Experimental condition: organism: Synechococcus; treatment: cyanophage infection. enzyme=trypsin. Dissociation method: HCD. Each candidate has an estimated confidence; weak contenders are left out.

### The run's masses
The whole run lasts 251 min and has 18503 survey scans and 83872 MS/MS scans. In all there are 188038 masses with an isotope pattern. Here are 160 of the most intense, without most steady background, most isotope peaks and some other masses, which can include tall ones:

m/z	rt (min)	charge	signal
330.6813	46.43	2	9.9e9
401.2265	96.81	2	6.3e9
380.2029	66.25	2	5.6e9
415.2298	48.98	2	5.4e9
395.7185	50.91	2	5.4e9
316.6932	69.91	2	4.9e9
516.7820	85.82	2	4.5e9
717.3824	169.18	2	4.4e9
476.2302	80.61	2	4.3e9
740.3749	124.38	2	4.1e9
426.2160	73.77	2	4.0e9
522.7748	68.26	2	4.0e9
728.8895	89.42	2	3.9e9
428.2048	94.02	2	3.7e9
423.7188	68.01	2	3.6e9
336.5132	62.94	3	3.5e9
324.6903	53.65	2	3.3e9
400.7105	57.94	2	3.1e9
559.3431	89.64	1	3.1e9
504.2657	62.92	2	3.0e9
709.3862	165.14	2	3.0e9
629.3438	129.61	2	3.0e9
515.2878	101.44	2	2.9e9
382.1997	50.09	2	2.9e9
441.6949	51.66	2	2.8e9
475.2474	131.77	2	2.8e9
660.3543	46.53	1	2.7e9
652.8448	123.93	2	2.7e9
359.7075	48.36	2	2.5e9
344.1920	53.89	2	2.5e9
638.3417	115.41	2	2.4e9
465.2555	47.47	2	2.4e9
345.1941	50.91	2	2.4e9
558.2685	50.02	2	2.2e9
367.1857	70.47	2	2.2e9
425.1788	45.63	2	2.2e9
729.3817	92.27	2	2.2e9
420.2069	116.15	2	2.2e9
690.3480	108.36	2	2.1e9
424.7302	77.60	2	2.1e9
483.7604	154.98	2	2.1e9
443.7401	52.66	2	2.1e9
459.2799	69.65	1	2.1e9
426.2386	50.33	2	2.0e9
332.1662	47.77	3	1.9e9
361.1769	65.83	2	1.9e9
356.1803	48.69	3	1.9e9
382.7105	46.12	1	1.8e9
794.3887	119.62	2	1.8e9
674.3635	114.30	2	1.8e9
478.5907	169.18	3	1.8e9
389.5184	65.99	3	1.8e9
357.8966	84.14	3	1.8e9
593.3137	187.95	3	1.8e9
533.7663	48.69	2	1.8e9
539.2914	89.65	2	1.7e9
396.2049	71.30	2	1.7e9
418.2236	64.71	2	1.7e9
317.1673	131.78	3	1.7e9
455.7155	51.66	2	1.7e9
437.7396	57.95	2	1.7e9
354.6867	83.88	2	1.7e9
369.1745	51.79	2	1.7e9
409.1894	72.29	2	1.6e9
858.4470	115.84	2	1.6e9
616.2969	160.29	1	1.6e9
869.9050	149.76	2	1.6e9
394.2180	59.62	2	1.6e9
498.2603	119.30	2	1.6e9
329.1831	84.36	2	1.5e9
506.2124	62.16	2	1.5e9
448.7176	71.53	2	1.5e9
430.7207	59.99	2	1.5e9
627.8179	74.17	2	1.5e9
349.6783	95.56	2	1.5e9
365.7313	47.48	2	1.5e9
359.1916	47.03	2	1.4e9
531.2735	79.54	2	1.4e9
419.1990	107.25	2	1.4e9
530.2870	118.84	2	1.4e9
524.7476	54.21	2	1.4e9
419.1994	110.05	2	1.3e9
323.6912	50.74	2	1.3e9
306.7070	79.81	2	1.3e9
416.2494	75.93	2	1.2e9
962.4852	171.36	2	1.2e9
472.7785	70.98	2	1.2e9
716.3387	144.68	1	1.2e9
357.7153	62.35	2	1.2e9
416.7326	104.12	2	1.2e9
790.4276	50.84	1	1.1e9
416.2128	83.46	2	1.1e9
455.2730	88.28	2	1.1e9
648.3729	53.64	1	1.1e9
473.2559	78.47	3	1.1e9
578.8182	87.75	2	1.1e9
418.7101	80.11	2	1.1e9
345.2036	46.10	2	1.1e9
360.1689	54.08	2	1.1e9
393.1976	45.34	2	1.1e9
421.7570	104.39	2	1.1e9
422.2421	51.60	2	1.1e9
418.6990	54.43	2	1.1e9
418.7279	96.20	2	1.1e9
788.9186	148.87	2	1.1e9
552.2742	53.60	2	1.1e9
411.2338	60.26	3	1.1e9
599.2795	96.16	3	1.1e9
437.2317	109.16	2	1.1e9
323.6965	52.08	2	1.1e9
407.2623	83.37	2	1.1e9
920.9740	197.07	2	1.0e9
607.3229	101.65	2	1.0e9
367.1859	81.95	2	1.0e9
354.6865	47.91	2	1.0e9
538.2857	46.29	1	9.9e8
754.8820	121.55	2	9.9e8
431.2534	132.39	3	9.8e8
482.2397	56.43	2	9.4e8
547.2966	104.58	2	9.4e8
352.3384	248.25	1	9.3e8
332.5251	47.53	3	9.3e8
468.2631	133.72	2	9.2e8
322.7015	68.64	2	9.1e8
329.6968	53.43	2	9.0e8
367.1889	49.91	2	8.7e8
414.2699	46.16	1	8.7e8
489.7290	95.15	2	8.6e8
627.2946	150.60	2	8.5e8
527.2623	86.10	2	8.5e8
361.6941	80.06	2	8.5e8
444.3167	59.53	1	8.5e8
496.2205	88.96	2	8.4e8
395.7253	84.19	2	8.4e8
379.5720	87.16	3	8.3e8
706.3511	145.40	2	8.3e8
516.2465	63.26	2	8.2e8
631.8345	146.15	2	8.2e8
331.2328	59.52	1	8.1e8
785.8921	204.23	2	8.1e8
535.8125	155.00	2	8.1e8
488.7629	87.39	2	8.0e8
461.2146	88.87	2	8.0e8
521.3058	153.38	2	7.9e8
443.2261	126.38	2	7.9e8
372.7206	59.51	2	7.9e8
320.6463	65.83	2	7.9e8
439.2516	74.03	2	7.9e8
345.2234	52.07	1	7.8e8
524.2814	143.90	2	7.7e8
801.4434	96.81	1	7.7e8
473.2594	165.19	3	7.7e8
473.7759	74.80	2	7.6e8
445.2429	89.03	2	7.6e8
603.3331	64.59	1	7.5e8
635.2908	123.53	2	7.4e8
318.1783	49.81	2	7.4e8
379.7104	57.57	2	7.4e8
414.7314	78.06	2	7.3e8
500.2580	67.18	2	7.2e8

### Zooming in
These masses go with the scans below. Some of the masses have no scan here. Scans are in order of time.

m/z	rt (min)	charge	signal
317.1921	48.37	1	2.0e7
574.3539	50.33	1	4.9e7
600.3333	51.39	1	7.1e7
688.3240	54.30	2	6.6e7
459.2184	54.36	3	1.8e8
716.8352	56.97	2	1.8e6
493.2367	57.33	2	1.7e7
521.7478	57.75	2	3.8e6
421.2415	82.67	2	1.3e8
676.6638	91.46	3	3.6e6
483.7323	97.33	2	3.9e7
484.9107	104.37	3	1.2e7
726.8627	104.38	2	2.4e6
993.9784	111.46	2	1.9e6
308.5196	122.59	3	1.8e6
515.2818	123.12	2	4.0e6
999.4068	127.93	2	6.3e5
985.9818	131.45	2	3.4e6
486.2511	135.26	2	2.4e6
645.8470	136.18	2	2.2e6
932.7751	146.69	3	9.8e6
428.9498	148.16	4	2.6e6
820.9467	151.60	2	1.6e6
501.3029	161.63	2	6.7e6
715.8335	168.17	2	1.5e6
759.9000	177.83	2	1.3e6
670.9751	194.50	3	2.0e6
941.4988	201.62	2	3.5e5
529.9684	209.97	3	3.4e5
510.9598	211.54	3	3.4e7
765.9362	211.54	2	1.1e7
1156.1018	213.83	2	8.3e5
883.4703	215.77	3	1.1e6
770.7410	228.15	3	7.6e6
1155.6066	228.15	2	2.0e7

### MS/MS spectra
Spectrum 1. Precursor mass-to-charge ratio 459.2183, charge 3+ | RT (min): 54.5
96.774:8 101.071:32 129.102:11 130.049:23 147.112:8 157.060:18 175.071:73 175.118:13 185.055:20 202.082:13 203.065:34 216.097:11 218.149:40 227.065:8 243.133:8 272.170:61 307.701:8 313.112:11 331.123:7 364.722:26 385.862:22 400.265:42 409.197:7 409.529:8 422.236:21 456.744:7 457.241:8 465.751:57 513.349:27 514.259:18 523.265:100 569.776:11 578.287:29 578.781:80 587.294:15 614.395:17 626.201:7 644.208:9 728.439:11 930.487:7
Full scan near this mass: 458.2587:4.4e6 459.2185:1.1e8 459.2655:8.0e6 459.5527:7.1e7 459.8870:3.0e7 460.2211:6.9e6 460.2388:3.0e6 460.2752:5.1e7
Annotation:
175.118,y(1) +R
272.170,y(2) +P
400.265,y(3) +K
513.349,y(4) +I
614.395,y(5) +T
307.701,y(5)(2+)
728.439,y(6) +N
364.722,y(6)(2+)
422.236,y(7)(2+) +D
930.487,y(8) +S
465.751,y(8)(2+)
523.265,y(9)(2+) +D
587.294,y(10)(2+) +Q
203.065,b(2) +DS
331.123,b(3) +Q
456.744,y(8)-H2O(2+)
457.241,y(8)-NH3(2+)
514.259,y(9)-H2O(2+)
578.287,y(10)-H2O(2+)
578.781,y(10)-NH3(2+)
185.055,b(2)-H2O
313.112,b(3)-H2O
175.071,a(2)
216.097,internal SQ
101.071,immonium Q
Suggested sequence: DSQDSDNTIKPR
Confidence in the match: 99%

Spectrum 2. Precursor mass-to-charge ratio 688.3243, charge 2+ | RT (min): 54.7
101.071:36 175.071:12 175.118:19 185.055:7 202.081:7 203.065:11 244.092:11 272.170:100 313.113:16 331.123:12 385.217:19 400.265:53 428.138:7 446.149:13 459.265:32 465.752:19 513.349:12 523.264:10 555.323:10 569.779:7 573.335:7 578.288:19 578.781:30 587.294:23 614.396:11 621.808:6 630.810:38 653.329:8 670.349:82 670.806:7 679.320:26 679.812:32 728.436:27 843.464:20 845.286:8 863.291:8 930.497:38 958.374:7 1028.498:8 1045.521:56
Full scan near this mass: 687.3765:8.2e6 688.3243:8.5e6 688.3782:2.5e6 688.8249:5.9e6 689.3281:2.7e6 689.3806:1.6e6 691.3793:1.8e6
The same neutral mass as scan 1, in a different charge state and at about the same time. The peaks in common include scan 1's y(3), y(4), y(5), y(6), y(8), y(8)(2+), y(9)(2+) and y(10)(2+).
Annotation:
175.118,y(1) +R
272.170,y(2) +P
400.265,y(3) +K
513.349,y(4) +I
614.396,y(5) +T
728.436,y(6) +N
843.464,y(7) +D
930.497,y(8) +S
465.752,y(8)(2+)
1045.521,y(9) +D
523.264,y(9)(2+)
587.294,y(10)(2+) +Q
630.810,y(11)(2+) +S
203.065,b(2) +DS
331.123,b(3) +Q
446.149,b(4) +D
863.291,b(8)
1028.498,y(9)-NH3
578.288,y(10)-H2O(2+)
578.781,y(10)-NH3(2+)
621.808,y(11)-H2O(2+)
185.055,b(2)-H2O
313.113,b(3)-H2O
428.138,b(4)-H2O
845.286,b(8)-H2O
958.374,b(9)-H2O
175.071,a(2)
679.320,prec-H2O(2+)
679.812,prec-NH3(2+)
244.092,internal QD
101.071,immonium Q
Suggested sequence: DSQDSDNTIKPR
Confidence in the match: 99%

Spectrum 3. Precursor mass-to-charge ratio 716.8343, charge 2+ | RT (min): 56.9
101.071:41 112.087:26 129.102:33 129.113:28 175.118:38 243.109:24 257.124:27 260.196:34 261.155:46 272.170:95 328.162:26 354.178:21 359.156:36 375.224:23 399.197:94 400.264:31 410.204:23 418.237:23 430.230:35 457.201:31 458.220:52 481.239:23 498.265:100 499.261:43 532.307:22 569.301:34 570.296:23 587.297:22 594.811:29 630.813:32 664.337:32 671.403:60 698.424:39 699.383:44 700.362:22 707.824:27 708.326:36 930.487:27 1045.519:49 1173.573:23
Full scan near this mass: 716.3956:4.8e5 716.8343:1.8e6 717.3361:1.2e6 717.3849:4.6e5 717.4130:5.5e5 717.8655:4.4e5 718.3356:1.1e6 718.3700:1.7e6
Relative to scan 2, this peptide measures about 57.02 Da heavier. The peaks in common include that scan's y(1), y(2), y(3), y(8), y(9), y(10)(2+) and y(11)(2+).
Annotation:
175.118,y(1) +R
272.170,y(2) +P
400.264,y(3) +K
930.487,y(8)
1045.519,y(9) +D
1173.573,y(10) +Q
587.297,y(10)(2+)
630.813,y(11)(2+) +S
707.824,prec-H2O(2+)
708.326,prec-NH3(2+)
101.071,immonium Q
112.087,immonium R-NH3
129.113,immonium R
Suggested sequence: [Carbamidomethyl]-DSQDSDNTIKPR
Confidence in the match: 65%
Alternative assignments: D[Carbamidomethyl]SQDSDNTIKPR, 20%
The doubt is over which residue is modified.

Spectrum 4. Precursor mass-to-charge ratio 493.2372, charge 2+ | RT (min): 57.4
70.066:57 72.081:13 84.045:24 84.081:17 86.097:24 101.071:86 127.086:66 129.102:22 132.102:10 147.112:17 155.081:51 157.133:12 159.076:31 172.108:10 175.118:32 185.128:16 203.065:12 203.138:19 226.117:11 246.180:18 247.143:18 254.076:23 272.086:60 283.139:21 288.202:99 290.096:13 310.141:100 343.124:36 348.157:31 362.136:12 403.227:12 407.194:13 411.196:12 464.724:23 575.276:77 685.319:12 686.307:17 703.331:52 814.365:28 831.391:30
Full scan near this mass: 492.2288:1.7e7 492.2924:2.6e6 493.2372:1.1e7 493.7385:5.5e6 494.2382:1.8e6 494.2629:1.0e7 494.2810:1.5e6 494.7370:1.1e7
Annotation:
175.118,y(1) +R
288.202,y(2) +L
403.227,y(3) +D
575.276,y(5) +GD
703.331,y(6) +Q
831.391,y(7) +Q
464.724,y(8)(2+) +P
155.081,b(2) +GP
283.139,b(3) +Q
411.196,b(4) +Q
685.319,y(6)-H2O
686.307,y(6)-NH3
814.365,y(7)-NH3
407.194,y(7)-H2O(2+)
127.086,a(2)
226.117,internal PQ
70.066,immonium P
84.045,immonium Q-NH3
86.097,immonium L/I
101.071,immonium Q
Suggested sequence: GPQQGDDLR
Confidence in the match: 99%

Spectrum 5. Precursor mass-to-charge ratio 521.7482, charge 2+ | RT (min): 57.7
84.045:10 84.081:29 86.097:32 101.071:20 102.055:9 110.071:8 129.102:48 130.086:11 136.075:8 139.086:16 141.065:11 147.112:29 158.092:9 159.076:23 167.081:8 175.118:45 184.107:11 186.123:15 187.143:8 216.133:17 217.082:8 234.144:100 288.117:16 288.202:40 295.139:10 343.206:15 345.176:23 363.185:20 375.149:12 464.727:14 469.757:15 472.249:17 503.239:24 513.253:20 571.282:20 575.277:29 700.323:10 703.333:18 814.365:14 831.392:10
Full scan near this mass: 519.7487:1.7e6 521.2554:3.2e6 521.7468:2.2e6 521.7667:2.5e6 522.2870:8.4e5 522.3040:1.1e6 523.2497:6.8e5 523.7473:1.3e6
Compared with scan 4, the neutral mass is about 57.02 Da heavier. Shared peaks include scan 4's y(1), y(2), y(5), y(6), y(7) and y(8)(2+).
Annotation:
175.118,y(1) +R
288.202,y(2) +L
575.277,y(5) +GDD
703.333,y(6) +Q
831.392,y(7) +Q
464.727,y(8)(2+) +P
158.092,y(1)-NH3
814.365,y(7)-NH3
184.107,a(2)
84.045,immonium Q-NH3
86.097,immonium L/I
101.071,immonium Q
Suggested sequence: [Carbamidomethyl]-GPQQGDDLR
Confidence in the match: 90%

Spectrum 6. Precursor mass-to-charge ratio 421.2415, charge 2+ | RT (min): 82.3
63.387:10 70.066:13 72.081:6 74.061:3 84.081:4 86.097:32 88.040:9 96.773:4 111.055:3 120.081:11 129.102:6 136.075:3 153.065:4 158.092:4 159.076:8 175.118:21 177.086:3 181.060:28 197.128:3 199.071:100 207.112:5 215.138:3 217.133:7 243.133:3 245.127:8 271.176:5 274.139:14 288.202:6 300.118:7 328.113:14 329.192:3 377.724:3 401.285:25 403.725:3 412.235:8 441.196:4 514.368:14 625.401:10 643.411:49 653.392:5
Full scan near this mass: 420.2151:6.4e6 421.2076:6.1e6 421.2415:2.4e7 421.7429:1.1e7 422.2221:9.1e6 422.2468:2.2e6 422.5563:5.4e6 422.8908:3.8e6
Annotation:
175.118,y(1) +R
288.202,y(2) +L
197.128,b(2) +PV
158.092,y(1)-NH3
271.176,y(2)-NH3
412.235,prec-H2O(2+)
70.066,immonium P
72.081,immonium V
86.097,immonium L/I
88.040,immonium D
Suggested sequence: PVLEDLR
Confidence in the match: 35%
Alternative assignments: VPLEDLR, 25%
More than one sequence is compatible with the scan.

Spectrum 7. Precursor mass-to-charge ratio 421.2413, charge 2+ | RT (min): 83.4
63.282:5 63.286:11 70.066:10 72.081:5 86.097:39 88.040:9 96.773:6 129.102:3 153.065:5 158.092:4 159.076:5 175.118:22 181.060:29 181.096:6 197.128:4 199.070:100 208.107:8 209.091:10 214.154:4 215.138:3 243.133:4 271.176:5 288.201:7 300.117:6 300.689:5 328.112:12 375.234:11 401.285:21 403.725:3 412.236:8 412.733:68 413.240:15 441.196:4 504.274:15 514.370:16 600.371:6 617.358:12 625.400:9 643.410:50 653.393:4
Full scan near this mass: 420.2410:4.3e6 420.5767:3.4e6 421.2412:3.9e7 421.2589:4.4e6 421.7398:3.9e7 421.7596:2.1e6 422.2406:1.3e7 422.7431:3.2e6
Annotation:
175.118,y(1) +R
288.201,y(2) +L
197.128,b(2) +VP
158.092,y(1)-NH3
271.176,y(2)-NH3
412.236,prec-H2O(2+)
412.733,prec-NH3(2+)
70.066,immonium P
72.081,immonium V
86.097,immonium L/I
88.040,immonium D
Suggested sequence: VPLEDLR
Confidence in the match: 80%

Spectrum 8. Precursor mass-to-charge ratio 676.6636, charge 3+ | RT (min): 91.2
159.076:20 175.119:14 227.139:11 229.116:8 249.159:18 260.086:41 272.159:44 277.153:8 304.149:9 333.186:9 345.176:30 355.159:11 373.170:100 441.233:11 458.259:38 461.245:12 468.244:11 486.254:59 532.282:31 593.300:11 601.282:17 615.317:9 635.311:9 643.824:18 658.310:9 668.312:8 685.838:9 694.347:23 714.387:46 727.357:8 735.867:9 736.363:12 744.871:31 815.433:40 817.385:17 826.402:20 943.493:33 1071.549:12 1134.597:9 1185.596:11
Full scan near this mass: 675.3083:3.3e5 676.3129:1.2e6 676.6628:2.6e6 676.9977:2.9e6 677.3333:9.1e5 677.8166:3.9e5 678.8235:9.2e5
Annotation: -
Suggested sequence: unidentified

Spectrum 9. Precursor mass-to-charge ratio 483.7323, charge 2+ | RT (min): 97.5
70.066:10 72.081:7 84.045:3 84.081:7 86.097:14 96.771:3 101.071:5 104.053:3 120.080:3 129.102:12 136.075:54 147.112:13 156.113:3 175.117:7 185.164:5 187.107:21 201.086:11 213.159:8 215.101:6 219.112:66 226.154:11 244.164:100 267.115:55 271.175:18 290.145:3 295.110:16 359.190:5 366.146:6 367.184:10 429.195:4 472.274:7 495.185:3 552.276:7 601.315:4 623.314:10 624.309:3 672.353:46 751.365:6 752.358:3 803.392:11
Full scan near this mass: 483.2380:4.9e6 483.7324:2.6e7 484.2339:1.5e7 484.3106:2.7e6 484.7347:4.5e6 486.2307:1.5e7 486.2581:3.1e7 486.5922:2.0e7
Annotation:
147.112,y(1) +K
244.164,y(2) +P
359.190,y(3) +D
472.274,y(4) +I
601.315,y(5) +E
672.353,y(6) +A
803.392,y(7) +M
295.110,b(2) +YM
366.146,b(3) +A
495.185,b(4) +E
129.102,y(1)-H2O
226.154,y(2)-H2O
267.115,a(2)
201.086,internal AE
429.195,internal AEID
70.066,immonium P
84.045,immonium E-H2O
84.081,immonium K-NH3
86.097,immonium L/I
104.053,immonium M
136.075,immonium Y
Suggested sequence: YMAEIDPK
Confidence in the match: 99%

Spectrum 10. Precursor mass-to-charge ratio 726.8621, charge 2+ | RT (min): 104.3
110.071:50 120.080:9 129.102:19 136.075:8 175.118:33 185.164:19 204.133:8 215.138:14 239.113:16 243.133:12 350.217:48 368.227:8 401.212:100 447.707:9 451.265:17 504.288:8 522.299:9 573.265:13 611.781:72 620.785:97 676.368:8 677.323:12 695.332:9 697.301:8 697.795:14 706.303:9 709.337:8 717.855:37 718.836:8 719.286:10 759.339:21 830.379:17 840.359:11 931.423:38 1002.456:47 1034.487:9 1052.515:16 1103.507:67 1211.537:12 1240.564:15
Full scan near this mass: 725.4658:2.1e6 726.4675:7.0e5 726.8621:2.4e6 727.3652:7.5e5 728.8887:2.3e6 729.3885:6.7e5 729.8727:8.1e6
Annotation:
175.118,y(1) +R
401.212,y(3) +PE
573.265,y(5) +GD
759.339,y(6) +W
830.379,y(7) +A
931.423,y(8) +T
1002.456,y(9) +A
1103.507,y(10) +T
1240.564,y(11) +H
620.785,y(11)(2+)
677.323,y(12)(2+) +I
350.217,b(3) +VIH
451.265,b(4) +T
522.299,b(5) +A
1052.515,b(10)
611.781,y(11)-H2O(2+)
504.288,b(5)-H2O
676.368,b(7)-H2O
185.164,a(2)
717.855,prec-H2O(2+)
239.113,internal HT
110.071,immonium H
Suggested sequence: VIHTATAWGDPER
Confidence in the match: 99%

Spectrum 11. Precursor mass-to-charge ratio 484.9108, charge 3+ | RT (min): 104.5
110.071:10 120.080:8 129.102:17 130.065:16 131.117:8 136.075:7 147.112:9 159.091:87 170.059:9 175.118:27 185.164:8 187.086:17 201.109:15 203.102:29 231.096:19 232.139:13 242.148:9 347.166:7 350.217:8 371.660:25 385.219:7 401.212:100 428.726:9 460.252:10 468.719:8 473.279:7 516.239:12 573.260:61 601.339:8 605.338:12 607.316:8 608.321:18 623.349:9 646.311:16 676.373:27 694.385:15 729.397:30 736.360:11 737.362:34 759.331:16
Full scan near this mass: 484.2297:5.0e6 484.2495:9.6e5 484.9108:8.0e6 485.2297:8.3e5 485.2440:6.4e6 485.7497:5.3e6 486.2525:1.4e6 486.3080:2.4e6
The same neutral mass as scan 10, at another charge and at about the same time. Shared peaks include scan 10's b(3), y(1), y(3), y(5) and y(6).
Annotation:
175.118,y(1) +R
401.212,y(3) +PE
201.109,y(3)(2+)
516.239,y(4) +D
573.260,y(5) +G
759.331,y(6) +W
350.217,b(3) +VIH
623.349,b(6) +TAT
694.385,b(7) +A
371.660,y(6)-NH3(2+)
605.338,b(6)-H2O
676.373,b(7)-H2O
185.164,a(2)
110.071,immonium H
159.091,immonium W
Suggested sequence: VIHTATAWGDPER
Confidence in the match: 99%

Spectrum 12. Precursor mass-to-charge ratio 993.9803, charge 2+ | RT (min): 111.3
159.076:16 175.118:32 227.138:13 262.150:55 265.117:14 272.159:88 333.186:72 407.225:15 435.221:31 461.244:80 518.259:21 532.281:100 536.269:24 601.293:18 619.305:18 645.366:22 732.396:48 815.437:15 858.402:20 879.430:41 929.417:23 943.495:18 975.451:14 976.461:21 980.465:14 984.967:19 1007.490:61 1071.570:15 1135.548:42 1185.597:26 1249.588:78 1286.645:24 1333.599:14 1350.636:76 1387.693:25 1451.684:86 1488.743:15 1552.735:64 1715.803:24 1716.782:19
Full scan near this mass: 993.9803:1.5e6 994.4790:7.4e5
Annotation:
175.118,y(1) +R
262.150,y(2) +S
333.186,y(3) +A
461.244,y(4) +Q
532.281,y(5) +A
645.366,y(6) +L
732.396,y(7) +S
879.430,y(8) +M[Oxidation]
1007.490,y(9) +Q
1135.548,y(10) +Q
1249.588,y(11) +N
1350.636,y(12) +T
1451.684,y(13) +T
1552.735,y(14) +T
1715.803,y(15) +Y
858.402,y(15)(2+)
159.076,b(2) +SA
272.159,b(3) +I
435.221,b(4) +Y
536.269,b(5) +T
980.465,b(9)
815.437,y(8)-CH4SO
943.495,y(9)-CH4SO
1185.597,y(11)-CH4SO
1286.645,y(12)-CH4SO
1333.599,y(12)-NH3
1387.693,y(13)-CH4SO
518.259,b(5)-H2O
619.305,b(6)-H2O
407.225,a(4)
984.967,prec-H2O(2+)
265.117,internal YT
Suggested sequence: SAIYTTTNQQM[Oxidation]SLAQASR
Confidence in the match: 99%

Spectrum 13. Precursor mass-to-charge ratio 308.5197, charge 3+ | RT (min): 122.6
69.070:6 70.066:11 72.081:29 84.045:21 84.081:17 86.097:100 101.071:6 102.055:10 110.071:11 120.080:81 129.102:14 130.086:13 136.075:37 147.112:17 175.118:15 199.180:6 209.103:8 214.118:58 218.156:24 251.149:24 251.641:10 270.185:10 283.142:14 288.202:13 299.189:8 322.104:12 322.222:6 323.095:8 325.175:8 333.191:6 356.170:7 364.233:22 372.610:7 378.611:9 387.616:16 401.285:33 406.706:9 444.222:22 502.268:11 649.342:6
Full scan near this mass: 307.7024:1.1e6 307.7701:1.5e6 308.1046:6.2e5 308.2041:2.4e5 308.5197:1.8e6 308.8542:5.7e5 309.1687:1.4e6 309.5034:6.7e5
Annotation:
147.112,y(1) +K
333.191,y(2) +W
251.149,b(2) +LH
364.233,b(3) +L
129.102,y(1)-H2O
130.086,y(1)-NH3
444.222,y(3)-NH3
72.081,immonium V
84.045,immonium Q-NH3
84.081,immonium K-NH3
86.097,immonium L/I
101.071,immonium Q
110.071,immonium H
Suggested sequence: LHLVQWK
Confidence in the match: 95%

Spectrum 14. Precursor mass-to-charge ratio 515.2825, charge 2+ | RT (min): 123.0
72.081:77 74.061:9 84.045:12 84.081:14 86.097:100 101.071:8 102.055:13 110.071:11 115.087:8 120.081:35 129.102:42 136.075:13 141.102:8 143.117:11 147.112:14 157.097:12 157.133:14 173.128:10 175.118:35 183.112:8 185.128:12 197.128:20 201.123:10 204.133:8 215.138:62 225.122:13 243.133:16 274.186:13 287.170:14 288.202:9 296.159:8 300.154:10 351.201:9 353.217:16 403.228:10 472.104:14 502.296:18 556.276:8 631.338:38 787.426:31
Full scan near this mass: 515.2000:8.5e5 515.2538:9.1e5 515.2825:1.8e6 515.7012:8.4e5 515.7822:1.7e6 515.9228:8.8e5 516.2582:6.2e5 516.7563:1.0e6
Annotation:
175.118,y(1) +R
274.186,y(2) +V
403.228,y(3) +E
502.296,y(4) +V
631.338,y(5) +E
787.426,y(7) +GV
243.133,b(2) +EL
300.154,b(3) +G
225.122,b(2)-H2O
102.055,a(1)
215.138,a(2)
129.102,internal GV-CO
157.097,internal GV
72.081,immonium V
84.045,immonium E-H2O
86.097,immonium L/I
Suggested sequence: ELGVEVEVR
Confidence in the match: 99%

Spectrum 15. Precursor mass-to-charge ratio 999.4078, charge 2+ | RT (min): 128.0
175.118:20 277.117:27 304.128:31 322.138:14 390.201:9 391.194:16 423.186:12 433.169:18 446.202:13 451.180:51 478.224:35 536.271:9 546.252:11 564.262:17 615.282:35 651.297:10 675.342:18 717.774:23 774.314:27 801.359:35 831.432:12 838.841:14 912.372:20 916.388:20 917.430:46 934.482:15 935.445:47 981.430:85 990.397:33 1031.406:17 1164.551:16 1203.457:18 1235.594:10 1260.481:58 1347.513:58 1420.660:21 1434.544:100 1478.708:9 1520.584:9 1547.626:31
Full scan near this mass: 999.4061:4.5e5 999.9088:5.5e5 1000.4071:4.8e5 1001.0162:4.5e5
Annotation:
175.118,y(1) +R
391.194,y(3) +SE
478.224,y(4) +S
615.282,y(5) +H
801.359,y(6) +W
916.388,y(7) +D
1031.406,y(8) +D
1203.457,y(10) +GD
1260.481,y(11) +G
1347.513,y(12) +S
1434.544,y(13) +S
717.774,y(13)(2+)
1547.626,y(14) +L
774.314,y(14)(2+)
838.841,y(15)(2+) +E
912.372,y(16)(2+) +F
322.138,b(3) +SSF
451.180,b(4) +E
564.262,b(5) +L
651.297,b(6) +S
1520.584,b(14)
304.128,b(3)-H2O
433.169,b(4)-H2O
546.252,b(5)-H2O
423.186,a(4)
536.271,a(5)
990.397,prec-H2O(2+)
277.117,internal FE
390.201,internal FEL
Suggested sequence: SSFELSSGGDDDWHSSER
Confidence in the match: 99%

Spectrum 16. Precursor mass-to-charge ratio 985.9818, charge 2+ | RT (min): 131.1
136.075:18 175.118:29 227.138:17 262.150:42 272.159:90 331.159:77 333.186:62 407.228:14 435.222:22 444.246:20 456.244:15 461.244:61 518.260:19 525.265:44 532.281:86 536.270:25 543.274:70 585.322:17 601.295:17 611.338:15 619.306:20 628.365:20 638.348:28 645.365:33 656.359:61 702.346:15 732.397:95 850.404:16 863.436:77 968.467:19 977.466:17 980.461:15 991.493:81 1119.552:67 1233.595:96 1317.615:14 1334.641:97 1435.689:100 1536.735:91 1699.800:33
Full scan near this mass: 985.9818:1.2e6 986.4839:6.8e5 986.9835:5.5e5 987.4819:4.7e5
Compared with scan 12, this peptide measures about 16.00 Da lighter. Recurring here: that scan's b(9), y(1), y(2), y(3), y(4), y(5), y(6) and y(7). Shifted by that mass: that scan's y(8) to 863.436, y(9) to 991.493, y(10) to 1119.552, y(11) to 1233.595, y(12) to 1334.641.
Annotation:
175.118,y(1) +R
262.150,y(2) +S
333.186,y(3) +A
461.244,y(4) +Q
532.281,y(5) +A
645.365,y(6) +L
732.397,y(7) +S
863.436,y(8) +M
991.493,y(9) +Q
1119.552,y(10) +Q
1233.595,y(11) +N
1334.641,y(12) +T
1435.689,y(13) +T
1536.735,y(14) +T
1699.800,y(15) +Y
850.404,y(15)(2+)
272.159,b(3) +SAI
435.222,b(4) +Y
536.270,b(5) +T
980.461,b(9)
1317.615,y(12)-NH3
518.260,b(5)-H2O
619.306,b(6)-H2O
407.228,a(4)
977.466,prec-NH3(2+)
136.075,immonium Y
Suggested sequence: SAIYTTTNQQMSLAQASR
Confidence in the match: 99%

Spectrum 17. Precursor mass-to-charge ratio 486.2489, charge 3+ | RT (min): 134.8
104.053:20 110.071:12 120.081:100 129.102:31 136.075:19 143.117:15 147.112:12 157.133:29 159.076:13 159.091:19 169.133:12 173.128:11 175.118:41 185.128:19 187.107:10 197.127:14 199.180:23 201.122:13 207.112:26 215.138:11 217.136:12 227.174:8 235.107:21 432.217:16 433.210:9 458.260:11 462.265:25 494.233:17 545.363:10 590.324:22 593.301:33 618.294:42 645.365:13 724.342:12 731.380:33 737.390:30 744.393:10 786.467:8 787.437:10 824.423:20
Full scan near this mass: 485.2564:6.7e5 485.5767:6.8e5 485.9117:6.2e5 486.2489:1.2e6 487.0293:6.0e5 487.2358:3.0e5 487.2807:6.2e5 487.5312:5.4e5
Annotation:
175.118,y(1) +R
432.217,y(3) +QE
618.294,y(4) +W
731.380,y(5) +L
494.233,b(4)
593.301,b(5) +V
724.342,b(6) +M
104.053,immonium M
110.071,immonium H
159.091,immonium W
Suggested sequence: VHEQVMLWQER selected as M+2
Confidence in the match: 99%

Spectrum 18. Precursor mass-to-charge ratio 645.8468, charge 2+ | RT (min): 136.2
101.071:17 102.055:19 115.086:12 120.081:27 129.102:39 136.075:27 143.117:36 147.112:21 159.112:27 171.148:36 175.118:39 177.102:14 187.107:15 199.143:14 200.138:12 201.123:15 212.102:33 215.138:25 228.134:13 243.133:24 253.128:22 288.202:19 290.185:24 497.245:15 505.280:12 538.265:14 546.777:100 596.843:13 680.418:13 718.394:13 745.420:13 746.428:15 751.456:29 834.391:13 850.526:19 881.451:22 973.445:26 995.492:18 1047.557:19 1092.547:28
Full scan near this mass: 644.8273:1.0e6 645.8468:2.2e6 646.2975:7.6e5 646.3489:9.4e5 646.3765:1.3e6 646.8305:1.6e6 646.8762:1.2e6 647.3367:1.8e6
Annotation: -
Suggested sequence: none found

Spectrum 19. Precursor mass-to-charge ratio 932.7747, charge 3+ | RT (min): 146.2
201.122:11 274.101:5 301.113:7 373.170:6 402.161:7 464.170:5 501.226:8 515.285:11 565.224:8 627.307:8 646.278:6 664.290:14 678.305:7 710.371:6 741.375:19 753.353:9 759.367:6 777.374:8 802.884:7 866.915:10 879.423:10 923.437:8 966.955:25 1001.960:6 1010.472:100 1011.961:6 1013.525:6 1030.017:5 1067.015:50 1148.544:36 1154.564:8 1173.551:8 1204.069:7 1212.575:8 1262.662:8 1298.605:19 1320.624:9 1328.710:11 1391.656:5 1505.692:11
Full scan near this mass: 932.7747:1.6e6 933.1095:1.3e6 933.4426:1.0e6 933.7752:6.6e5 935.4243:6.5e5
Annotation:
515.285,y(5)
741.375,y(7) +PE
1013.525,y(10) +GSK
1173.551,y(11) +C[Carbamidomethyl]
1320.624,y(12) +F
1391.656,y(13) +A
1505.692,y(14) +N
753.353,y(14)(2+)
802.884,y(15)(2+) +V
866.915,y(16)(2+) +Q
966.955,y(18)(2+) +AE
1010.472,y(19)(2+) +S
1067.015,y(20)(2+) +I
1148.544,y(21)(2+) +Y
1212.575,y(22)(2+) +Q
1298.605,y(24)(2+) +GD
201.122,b(2) +VT
373.170,b(4) +GD
501.226,b(5) +Q
664.290,b(6) +Y
777.374,b(7) +I
1001.960,y(19)-NH3(2+)
1204.069,y(22)-NH3(2+)
646.278,b(6)-H2O
759.367,b(7)-H2O
274.101,internal TGD
301.113,internal GDQ
402.161,internal TGDQ
Suggested sequence: VTGDQYISAEQVNAFC[Carbamidomethyl]GSKPEPEAAK
Confidence in the match: 99%

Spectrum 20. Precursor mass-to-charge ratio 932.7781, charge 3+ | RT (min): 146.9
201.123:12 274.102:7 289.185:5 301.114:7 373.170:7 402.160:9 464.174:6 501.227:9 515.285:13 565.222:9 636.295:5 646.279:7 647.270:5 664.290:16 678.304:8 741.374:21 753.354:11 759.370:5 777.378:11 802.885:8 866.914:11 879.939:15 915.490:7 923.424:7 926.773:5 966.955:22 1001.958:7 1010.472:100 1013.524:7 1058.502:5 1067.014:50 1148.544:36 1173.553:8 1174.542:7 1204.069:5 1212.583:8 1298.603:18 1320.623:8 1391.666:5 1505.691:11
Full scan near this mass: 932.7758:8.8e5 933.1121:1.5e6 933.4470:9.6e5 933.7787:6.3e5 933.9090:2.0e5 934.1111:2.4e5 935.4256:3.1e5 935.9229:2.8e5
The same precursor as scan 19. Recurring here: that scan's y(15)(2+), y(16)(2+), y(18)(2+), y(19)(2+), y(20)(2+), y(21)(2+), y(22)(2+) and y(24)(2+).
Annotation:
289.185,y(3) +AAK
515.285,y(5) +PE
741.374,y(7) +PE
1013.524,y(10) +GSK
1173.553,y(11) +C[Carbamidomethyl]
1320.623,y(12) +F
1391.666,y(13) +A
1505.691,y(14) +N
753.354,y(14)(2+)
802.885,y(15)(2+) +V
866.914,y(16)(2+) +Q
966.955,y(18)(2+) +AE
1010.472,y(19)(2+) +S
1067.014,y(20)(2+) +I
1148.544,y(21)(2+) +Y
1212.583,y(22)(2+) +Q
1298.603,y(24)(2+) +GD
201.123,b(2) +VT
373.170,b(4) +GD
501.227,b(5) +Q
664.290,b(6) +Y
777.378,b(7) +I
1001.958,y(19)-NH3(2+)
1058.502,y(20)-NH3(2+)
1204.069,y(22)-NH3(2+)
646.279,b(6)-H2O
647.270,b(6)-NH3
759.370,b(7)-H2O
1174.542,b(11)-H2O
636.295,a(6)
926.773,prec-H2O(3+)
274.102,internal TGD
301.114,internal GDQ
402.160,internal TGDQ
464.174,internal GDQY
Suggested sequence: VTGDQYISAEQVNAFC[Carbamidomethyl]GSKPEPEAAK
Confidence in the match: 99%

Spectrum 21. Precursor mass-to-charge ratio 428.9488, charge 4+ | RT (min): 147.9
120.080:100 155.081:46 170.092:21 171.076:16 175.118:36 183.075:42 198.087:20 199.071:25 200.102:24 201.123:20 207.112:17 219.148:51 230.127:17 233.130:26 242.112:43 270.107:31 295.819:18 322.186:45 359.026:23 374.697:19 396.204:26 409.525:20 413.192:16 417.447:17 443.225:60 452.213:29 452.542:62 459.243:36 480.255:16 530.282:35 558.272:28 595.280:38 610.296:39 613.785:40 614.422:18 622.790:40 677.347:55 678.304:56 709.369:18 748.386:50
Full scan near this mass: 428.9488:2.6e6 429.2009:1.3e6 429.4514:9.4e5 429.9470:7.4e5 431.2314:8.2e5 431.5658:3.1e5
Annotation: -
Suggested sequence: no confident match

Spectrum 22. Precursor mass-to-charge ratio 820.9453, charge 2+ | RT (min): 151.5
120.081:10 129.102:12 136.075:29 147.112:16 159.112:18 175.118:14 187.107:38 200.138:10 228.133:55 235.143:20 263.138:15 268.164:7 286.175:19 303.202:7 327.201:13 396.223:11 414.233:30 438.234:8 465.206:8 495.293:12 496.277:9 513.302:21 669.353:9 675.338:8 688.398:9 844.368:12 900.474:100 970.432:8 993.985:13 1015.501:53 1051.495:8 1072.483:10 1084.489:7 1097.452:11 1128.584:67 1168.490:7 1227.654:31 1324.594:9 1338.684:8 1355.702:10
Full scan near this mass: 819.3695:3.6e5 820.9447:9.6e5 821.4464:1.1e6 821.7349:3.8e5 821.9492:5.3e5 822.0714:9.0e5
Annotation:
147.112,y(1) +K
688.398,y(6)
900.474,y(8) +PD
1015.501,y(9) +D
1128.584,y(10) +L
1227.654,y(11) +V
1355.702,y(12) +Q
187.107,b(2) +SV
286.175,b(3) +V
414.233,b(4) +Q
513.302,b(5) +V
129.102,y(1)-H2O
1338.684,y(12)-NH3
669.353,y(12)-H2O(2+)
268.164,b(3)-H2O
396.223,b(4)-H2O
495.293,b(5)-H2O
496.277,b(5)-NH3
159.112,a(2)
200.138,internal VQ-CO
228.133,internal VQ
327.201,internal VVQ
Suggested sequence: SVVQVLDPDQTQALK
Confidence in the match: 99%

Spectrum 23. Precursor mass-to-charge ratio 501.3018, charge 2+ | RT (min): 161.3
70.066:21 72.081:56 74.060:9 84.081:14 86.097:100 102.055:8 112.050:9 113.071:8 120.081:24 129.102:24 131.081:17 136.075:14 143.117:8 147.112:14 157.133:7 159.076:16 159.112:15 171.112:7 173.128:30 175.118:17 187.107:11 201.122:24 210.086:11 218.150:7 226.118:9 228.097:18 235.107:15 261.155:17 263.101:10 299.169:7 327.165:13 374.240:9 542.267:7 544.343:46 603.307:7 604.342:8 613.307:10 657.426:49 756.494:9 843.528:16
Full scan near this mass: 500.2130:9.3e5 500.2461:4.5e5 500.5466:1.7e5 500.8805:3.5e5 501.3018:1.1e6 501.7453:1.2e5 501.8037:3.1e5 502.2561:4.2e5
Annotation:
147.112,y(1) +K
261.155,y(2) +N
374.240,y(3) +L
544.343,y(5) +GL
657.426,y(6) +L
756.494,y(7) +V
843.528,y(8) +S
159.076,b(2) +GT
129.102,y(1)-H2O
228.097,b(3)-H2O
327.165,b(4)-H2O
131.081,a(2)
143.117,internal LG-CO
159.112,internal SV-CO
171.112,internal LG
187.107,internal SV
72.081,immonium V
74.060,immonium T
84.081,immonium K-NH3
86.097,immonium L/I
Suggested sequence: GTSVLGLLNK
Confidence in the match: 99%

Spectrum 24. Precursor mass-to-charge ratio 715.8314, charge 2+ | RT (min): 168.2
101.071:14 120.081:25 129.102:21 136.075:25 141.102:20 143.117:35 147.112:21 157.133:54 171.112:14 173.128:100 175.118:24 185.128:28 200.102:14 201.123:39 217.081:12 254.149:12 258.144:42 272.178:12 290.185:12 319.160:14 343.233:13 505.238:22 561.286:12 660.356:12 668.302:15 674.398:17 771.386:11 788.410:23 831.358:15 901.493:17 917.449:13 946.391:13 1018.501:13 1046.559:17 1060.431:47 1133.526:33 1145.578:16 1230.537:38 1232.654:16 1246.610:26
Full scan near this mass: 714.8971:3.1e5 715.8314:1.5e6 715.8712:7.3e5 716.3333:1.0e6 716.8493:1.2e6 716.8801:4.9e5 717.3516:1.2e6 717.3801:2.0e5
Annotation:
147.112,y(1) +K
319.160,y(3) +GD
505.238,y(4) +W
668.302,y(5) +Y
831.358,y(6) +Y
946.391,y(7) +D
1060.431,y(8) +N
1230.537,y(10) +GI
201.123,b(2) +SL
258.144,b(3) +G
129.102,y(1)-H2O
173.128,a(2)
143.117,internal LG-CO
171.112,internal LG
136.075,immonium Y
Suggested sequence: SLGINDYYWGDK
Confidence in the match: 99%

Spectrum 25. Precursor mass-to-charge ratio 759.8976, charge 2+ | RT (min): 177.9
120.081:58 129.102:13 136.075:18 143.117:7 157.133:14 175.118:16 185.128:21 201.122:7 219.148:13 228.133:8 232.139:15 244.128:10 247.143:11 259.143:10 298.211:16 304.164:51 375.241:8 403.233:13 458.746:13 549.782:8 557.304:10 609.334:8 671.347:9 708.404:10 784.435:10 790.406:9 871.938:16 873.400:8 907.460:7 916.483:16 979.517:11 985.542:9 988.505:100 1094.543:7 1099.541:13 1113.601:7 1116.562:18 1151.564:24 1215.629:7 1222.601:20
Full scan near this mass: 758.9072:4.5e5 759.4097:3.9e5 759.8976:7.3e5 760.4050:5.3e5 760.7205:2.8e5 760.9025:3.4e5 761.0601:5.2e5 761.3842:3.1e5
Annotation:
175.118,y(1) +R
790.406,y(6)
988.505,y(8) +PT
1116.562,y(9) +Q
1215.629,y(10) +V
304.164,b(3) +GVF
403.233,b(4) +V
1099.541,y(9)-NH3
549.782,y(9)-H2O(2+)
129.102,a(2)
219.148,internal VF-CO
228.133,internal VQ
247.143,internal VF
120.081,immonium F
Suggested sequence: GVFVQPTPFEEIR
Confidence in the match: 90%

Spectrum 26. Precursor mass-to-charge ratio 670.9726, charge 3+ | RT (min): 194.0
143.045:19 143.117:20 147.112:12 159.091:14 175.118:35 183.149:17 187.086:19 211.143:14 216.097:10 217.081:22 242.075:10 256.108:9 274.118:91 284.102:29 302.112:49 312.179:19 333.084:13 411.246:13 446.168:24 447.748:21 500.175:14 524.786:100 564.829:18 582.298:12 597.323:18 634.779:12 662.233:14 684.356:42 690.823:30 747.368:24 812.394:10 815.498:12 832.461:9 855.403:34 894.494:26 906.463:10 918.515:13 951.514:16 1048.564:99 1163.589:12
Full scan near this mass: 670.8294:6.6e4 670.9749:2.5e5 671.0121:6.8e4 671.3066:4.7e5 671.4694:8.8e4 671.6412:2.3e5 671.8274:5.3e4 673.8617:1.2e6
Annotation:
175.118,y(1) +R
312.179,y(2) +H
411.246,y(3) +V
597.323,y(4) +W
684.356,y(5) +S
894.494,y(7) +PI
447.748,y(7)(2+)
951.514,y(8) +G
1048.564,y(9) +P
524.786,y(9)(2+)
1163.589,y(10) +D
582.298,y(10)(2+)
690.823,y(12)(2+) +GC[Carbamidomethyl]
747.368,y(13)(2+) +L
855.403,y(15)(2+) +SE
302.112,b(2) +DW
284.102,b(2)-H2O
500.175,b(4)-H2O
274.118,a(2)
183.149,internal PI-CO
211.143,internal PI
217.081,internal SE
333.084,internal GC[Carbamidomethyl]D
446.168,internal LGC[Carbamidomethyl]D
159.091,immonium W
Suggested sequence: DWSELGC[Carbamidomethyl]DPGPISWVHR
Confidence in the match: 99%

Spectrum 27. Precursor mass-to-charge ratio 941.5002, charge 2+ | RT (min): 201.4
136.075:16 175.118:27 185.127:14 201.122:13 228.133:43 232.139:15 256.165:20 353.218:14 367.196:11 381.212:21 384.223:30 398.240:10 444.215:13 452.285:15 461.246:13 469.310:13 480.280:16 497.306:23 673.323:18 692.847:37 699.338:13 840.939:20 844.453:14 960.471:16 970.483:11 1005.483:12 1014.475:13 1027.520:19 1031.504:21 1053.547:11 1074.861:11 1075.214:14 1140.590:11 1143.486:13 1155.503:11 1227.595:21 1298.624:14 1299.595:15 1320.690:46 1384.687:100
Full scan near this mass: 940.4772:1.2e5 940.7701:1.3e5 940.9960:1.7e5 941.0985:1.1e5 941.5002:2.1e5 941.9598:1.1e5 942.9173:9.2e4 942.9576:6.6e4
Annotation:
699.338,y(6)
970.483,y(9) +GTI
1027.520,y(10) +G
1140.590,y(11) +I
1384.687,y(13) +PM[Oxidation]
692.847,y(13)(2+)
256.165,b(3) +GVV
384.223,b(4) +Q
497.306,b(5) +I
1320.690,y(13)-CH4SO
367.196,b(4)-NH3
480.280,b(5)-NH3
469.310,a(5)
228.133,internal IGG
136.075,immonium Y
Suggested sequence: GVVQIPM[Oxidation]IGGTIAFGYNK selected as M+1
Confidence in the match: 85%

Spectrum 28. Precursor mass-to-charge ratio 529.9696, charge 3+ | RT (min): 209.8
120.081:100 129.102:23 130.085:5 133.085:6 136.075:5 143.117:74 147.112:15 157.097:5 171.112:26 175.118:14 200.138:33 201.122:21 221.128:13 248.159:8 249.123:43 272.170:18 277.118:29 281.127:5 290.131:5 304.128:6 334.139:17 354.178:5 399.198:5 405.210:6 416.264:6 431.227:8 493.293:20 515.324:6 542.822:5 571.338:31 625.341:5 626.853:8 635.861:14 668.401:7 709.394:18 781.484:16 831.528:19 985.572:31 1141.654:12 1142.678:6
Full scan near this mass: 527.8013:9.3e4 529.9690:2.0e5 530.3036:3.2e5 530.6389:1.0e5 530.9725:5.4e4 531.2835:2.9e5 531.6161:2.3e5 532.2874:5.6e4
Annotation:
147.112,y(1) +K
248.159,y(2) +T
668.401,y(5) +H[Carbamidomethyl]LL
781.484,y(6) +I
985.572,y(8) +GF
493.293,y(8)(2+)
542.822,y(9)(2+) +V
1141.654,y(10) +G
571.338,y(10)(2+)
635.861,y(11)(2+) +E
709.394,y(12)(2+) +F
171.112,b(2) +AV
129.102,y(1)-H2O
130.085,y(1)-NH3
626.853,y(11)-H2O(2+)
143.117,a(2)
157.097,internal GV
249.123,internal FE-CO
277.118,internal FE
334.139,internal FEG
120.081,immonium F
Suggested sequence: AVFEGVGFIH[Carbamidomethyl]LLTK
Confidence in the match: 70%

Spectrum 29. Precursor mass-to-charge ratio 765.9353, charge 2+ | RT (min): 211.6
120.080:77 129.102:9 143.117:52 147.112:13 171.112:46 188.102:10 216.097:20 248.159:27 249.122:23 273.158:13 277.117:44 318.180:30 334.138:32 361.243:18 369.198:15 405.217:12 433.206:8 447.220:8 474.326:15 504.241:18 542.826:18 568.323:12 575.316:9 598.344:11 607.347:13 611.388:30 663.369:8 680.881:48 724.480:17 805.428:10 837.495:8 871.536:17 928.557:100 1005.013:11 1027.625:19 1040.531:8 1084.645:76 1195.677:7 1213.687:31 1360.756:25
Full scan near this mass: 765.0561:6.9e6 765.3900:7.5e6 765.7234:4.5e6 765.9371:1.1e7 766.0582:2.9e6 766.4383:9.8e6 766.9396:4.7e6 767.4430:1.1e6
Annotation:
147.112,y(1) +K
248.159,y(2) +T
361.243,y(3) +L
474.326,y(4) +L
611.388,y(5) +H
871.536,y(7) +FI
928.557,y(8) +G
1027.625,y(9) +V
1084.645,y(10) +G
542.826,y(10)(2+)
1213.687,y(11) +E
607.347,y(11)(2+)
1360.756,y(12) +F
680.881,y(12)(2+)
171.112,b(2) +AV
318.180,b(3) +F
447.220,b(4) +E
504.241,b(5) +G
129.102,y(1)-H2O
1195.677,y(11)-H2O
598.344,y(11)-H2O(2+)
143.117,a(2)
249.122,internal FE-CO
277.117,internal FE
334.138,internal FEG
433.206,internal VFEG
120.080,immonium F
Suggested sequence: AVFEGVGFIHLLTK
Confidence in the match: 99%

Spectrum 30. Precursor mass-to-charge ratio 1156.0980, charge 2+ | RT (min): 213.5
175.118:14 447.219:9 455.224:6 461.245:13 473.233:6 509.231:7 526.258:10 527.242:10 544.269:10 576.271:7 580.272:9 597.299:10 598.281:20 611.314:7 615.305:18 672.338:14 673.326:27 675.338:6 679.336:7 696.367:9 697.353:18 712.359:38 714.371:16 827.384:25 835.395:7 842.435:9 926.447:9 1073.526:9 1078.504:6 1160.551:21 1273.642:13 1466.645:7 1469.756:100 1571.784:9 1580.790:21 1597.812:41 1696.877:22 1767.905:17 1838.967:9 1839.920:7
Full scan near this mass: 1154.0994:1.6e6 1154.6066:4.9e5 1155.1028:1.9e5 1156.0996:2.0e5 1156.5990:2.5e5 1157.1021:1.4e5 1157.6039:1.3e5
Annotation:
175.118,y(1) +R
611.314,y(5)
712.359,y(6) +T
827.384,y(7) +N[Deamidated]
926.447,y(8) +V
1073.526,y(9) +F
1160.551,y(10) +S
1273.642,y(11) +L
1469.756,y(13) +PV
1597.812,y(14) +Q
1696.877,y(15) +V
1767.905,y(16) +A
1838.967,y(17) +A
473.233,b(5)
544.269,b(6) +A
615.305,b(7) +A
714.371,b(8) +V
842.435,b(9) +Q
1580.790,y(14)-NH3
455.224,b(5)-H2O
526.258,b(6)-H2O
527.242,b(6)-NH3
597.299,b(7)-H2O
598.281,b(7)-NH3
696.367,b(8)-H2O
697.353,b(8)-NH3
Suggested sequence: ANSSLAAVQPVLSFVN[Deamidated]TTTSFR
Confidence in the match: 99%

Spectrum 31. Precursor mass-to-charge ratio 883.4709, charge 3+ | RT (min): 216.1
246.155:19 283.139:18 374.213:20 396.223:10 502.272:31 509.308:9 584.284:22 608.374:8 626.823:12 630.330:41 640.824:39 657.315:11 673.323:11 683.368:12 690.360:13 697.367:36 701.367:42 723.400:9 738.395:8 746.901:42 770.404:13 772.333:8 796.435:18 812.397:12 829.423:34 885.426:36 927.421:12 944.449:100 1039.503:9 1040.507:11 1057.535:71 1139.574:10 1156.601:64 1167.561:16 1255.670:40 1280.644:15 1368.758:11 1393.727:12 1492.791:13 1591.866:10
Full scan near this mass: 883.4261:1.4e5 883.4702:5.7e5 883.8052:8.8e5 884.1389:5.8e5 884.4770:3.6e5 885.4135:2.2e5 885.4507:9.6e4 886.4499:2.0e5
Annotation:
246.155,y(2) +AR
374.213,y(3) +Q
502.272,y(4) +Q
630.330,y(5) +Q
701.367,y(6) +A
829.423,y(7) +Q
944.449,y(8) +D
1057.535,y(9) +L
1156.601,y(10) +V
1255.670,y(11) +V
1368.758,y(12) +L
770.404,b(7)
885.426,b(8) +D
1039.503,b(10) +PG
1167.561,b(11) +Q
584.284,b(11)(2+)
1280.644,b(12) +L
640.824,b(12)(2+)
1393.727,b(13) +L
697.367,b(13)(2+)
1492.791,b(14) +V
746.901,b(14)(2+)
1591.866,b(15) +V
796.435,b(15)(2+)
812.397,y(7)-NH3
927.421,y(8)-NH3
1040.507,y(9)-NH3
1139.574,y(10)-NH3
738.395,b(14)-NH3(2+)
283.139,internal PGQ
396.223,internal PGQL
509.308,internal PGQLL
608.374,internal PGQLLV
Suggested sequence: IKQGDEVDPGQLLVVLDQAQQQAR
Confidence in the match: 99%

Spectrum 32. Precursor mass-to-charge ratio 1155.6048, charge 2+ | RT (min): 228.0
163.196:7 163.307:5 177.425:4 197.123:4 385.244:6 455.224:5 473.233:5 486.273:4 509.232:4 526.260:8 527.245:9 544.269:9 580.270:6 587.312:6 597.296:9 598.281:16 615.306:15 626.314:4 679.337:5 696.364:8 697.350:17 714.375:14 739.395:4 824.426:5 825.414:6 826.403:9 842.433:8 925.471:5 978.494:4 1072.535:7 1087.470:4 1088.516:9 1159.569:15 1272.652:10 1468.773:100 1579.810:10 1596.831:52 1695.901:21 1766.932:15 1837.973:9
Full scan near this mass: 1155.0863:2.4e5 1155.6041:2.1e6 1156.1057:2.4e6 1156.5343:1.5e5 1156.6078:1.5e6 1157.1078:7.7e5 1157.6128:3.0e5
Against scan 30, the neutral mass is about 0.99 Da lighter. Shared peaks include scan 30's b(5), b(6), b(7), b(8) and b(9). Moved by the same mass: that scan's y(7) to 826.403, y(8) to 925.471, y(9) to 1072.535, y(10) to 1159.569, y(11) to 1272.652.
Annotation:
826.403,y(7)
925.471,y(8) +V
1072.535,y(9) +F
1159.569,y(10) +S
1272.652,y(11) +L
1468.773,y(13) +PV
1596.831,y(14) +Q
1695.901,y(15) +V
1766.932,y(16) +A
1837.973,y(17) +A
473.233,b(5)
544.269,b(6) +A
615.306,b(7) +A
714.375,b(8) +V
842.433,b(9) +Q
1579.810,y(14)-NH3
455.224,b(5)-H2O
526.260,b(6)-H2O
527.245,b(6)-NH3
597.296,b(7)-H2O
598.281,b(7)-NH3
696.364,b(8)-H2O
697.350,b(8)-NH3
824.426,b(9)-H2O
825.414,b(9)-NH3
587.312,a(7)
Suggested sequence: ANSSLAAVQPVLSFVNTTTSFR
Confidence in the match: 90%

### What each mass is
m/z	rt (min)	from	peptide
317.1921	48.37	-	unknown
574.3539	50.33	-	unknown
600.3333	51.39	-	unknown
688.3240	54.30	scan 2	DSQDSDNTIKPR
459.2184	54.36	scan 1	DSQDSDNTIKPR
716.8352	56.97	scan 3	[Carbamidomethyl]-DSQDSDNTIKPR (site uncertain)
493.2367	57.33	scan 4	GPQQGDDLR
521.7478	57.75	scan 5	[Carbamidomethyl]-GPQQGDDLR
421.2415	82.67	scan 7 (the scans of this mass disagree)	VPLEDLR (uncertain)
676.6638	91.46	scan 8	unknown
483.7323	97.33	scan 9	YMAEIDPK
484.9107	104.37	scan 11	VIHTATAWGDPER
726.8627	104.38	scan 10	VIHTATAWGDPER
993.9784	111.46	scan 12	SAIYTTTNQQM[Oxidation]SLAQASR
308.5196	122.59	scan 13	LHLVQWK
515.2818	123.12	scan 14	ELGVEVEVR
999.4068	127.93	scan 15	SSFELSSGGDDDWHSSER
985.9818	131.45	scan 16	SAIYTTTNQQMSLAQASR
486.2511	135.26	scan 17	VHEQVMLWQER selected as M+2
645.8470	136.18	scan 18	unknown
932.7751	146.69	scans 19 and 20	VTGDQYISAEQVNAFC[Carbamidomethyl]GSKPEPEAAK
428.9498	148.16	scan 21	unknown
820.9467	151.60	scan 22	SVVQVLDPDQTQALK
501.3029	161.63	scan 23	GTSVLGLLNK
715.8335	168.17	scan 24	SLGINDYYWGDK
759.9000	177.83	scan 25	GVFVQPTPFEEIR
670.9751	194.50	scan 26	DWSELGC[Carbamidomethyl]DPGPISWVHR
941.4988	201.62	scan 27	GVVQIPM[Oxidation]IGGTIAFGYNK selected as M+1
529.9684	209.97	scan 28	AVFEGVGFIH[Carbamidomethyl]LLTK (uncertain)
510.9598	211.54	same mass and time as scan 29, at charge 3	AVFEGVGFIHLLTK
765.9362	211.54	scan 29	AVFEGVGFIHLLTK
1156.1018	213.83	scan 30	ANSSLAAVQPVLSFVN[Deamidated]TTTSFR
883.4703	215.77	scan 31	IKQGDEVDPGQLLVVLDQAQQQAR
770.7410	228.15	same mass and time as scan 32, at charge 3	ANSSLAAVQPVLSFVNTTTSFR
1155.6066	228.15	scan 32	ANSSLAAVQPVLSFVNTTTSFR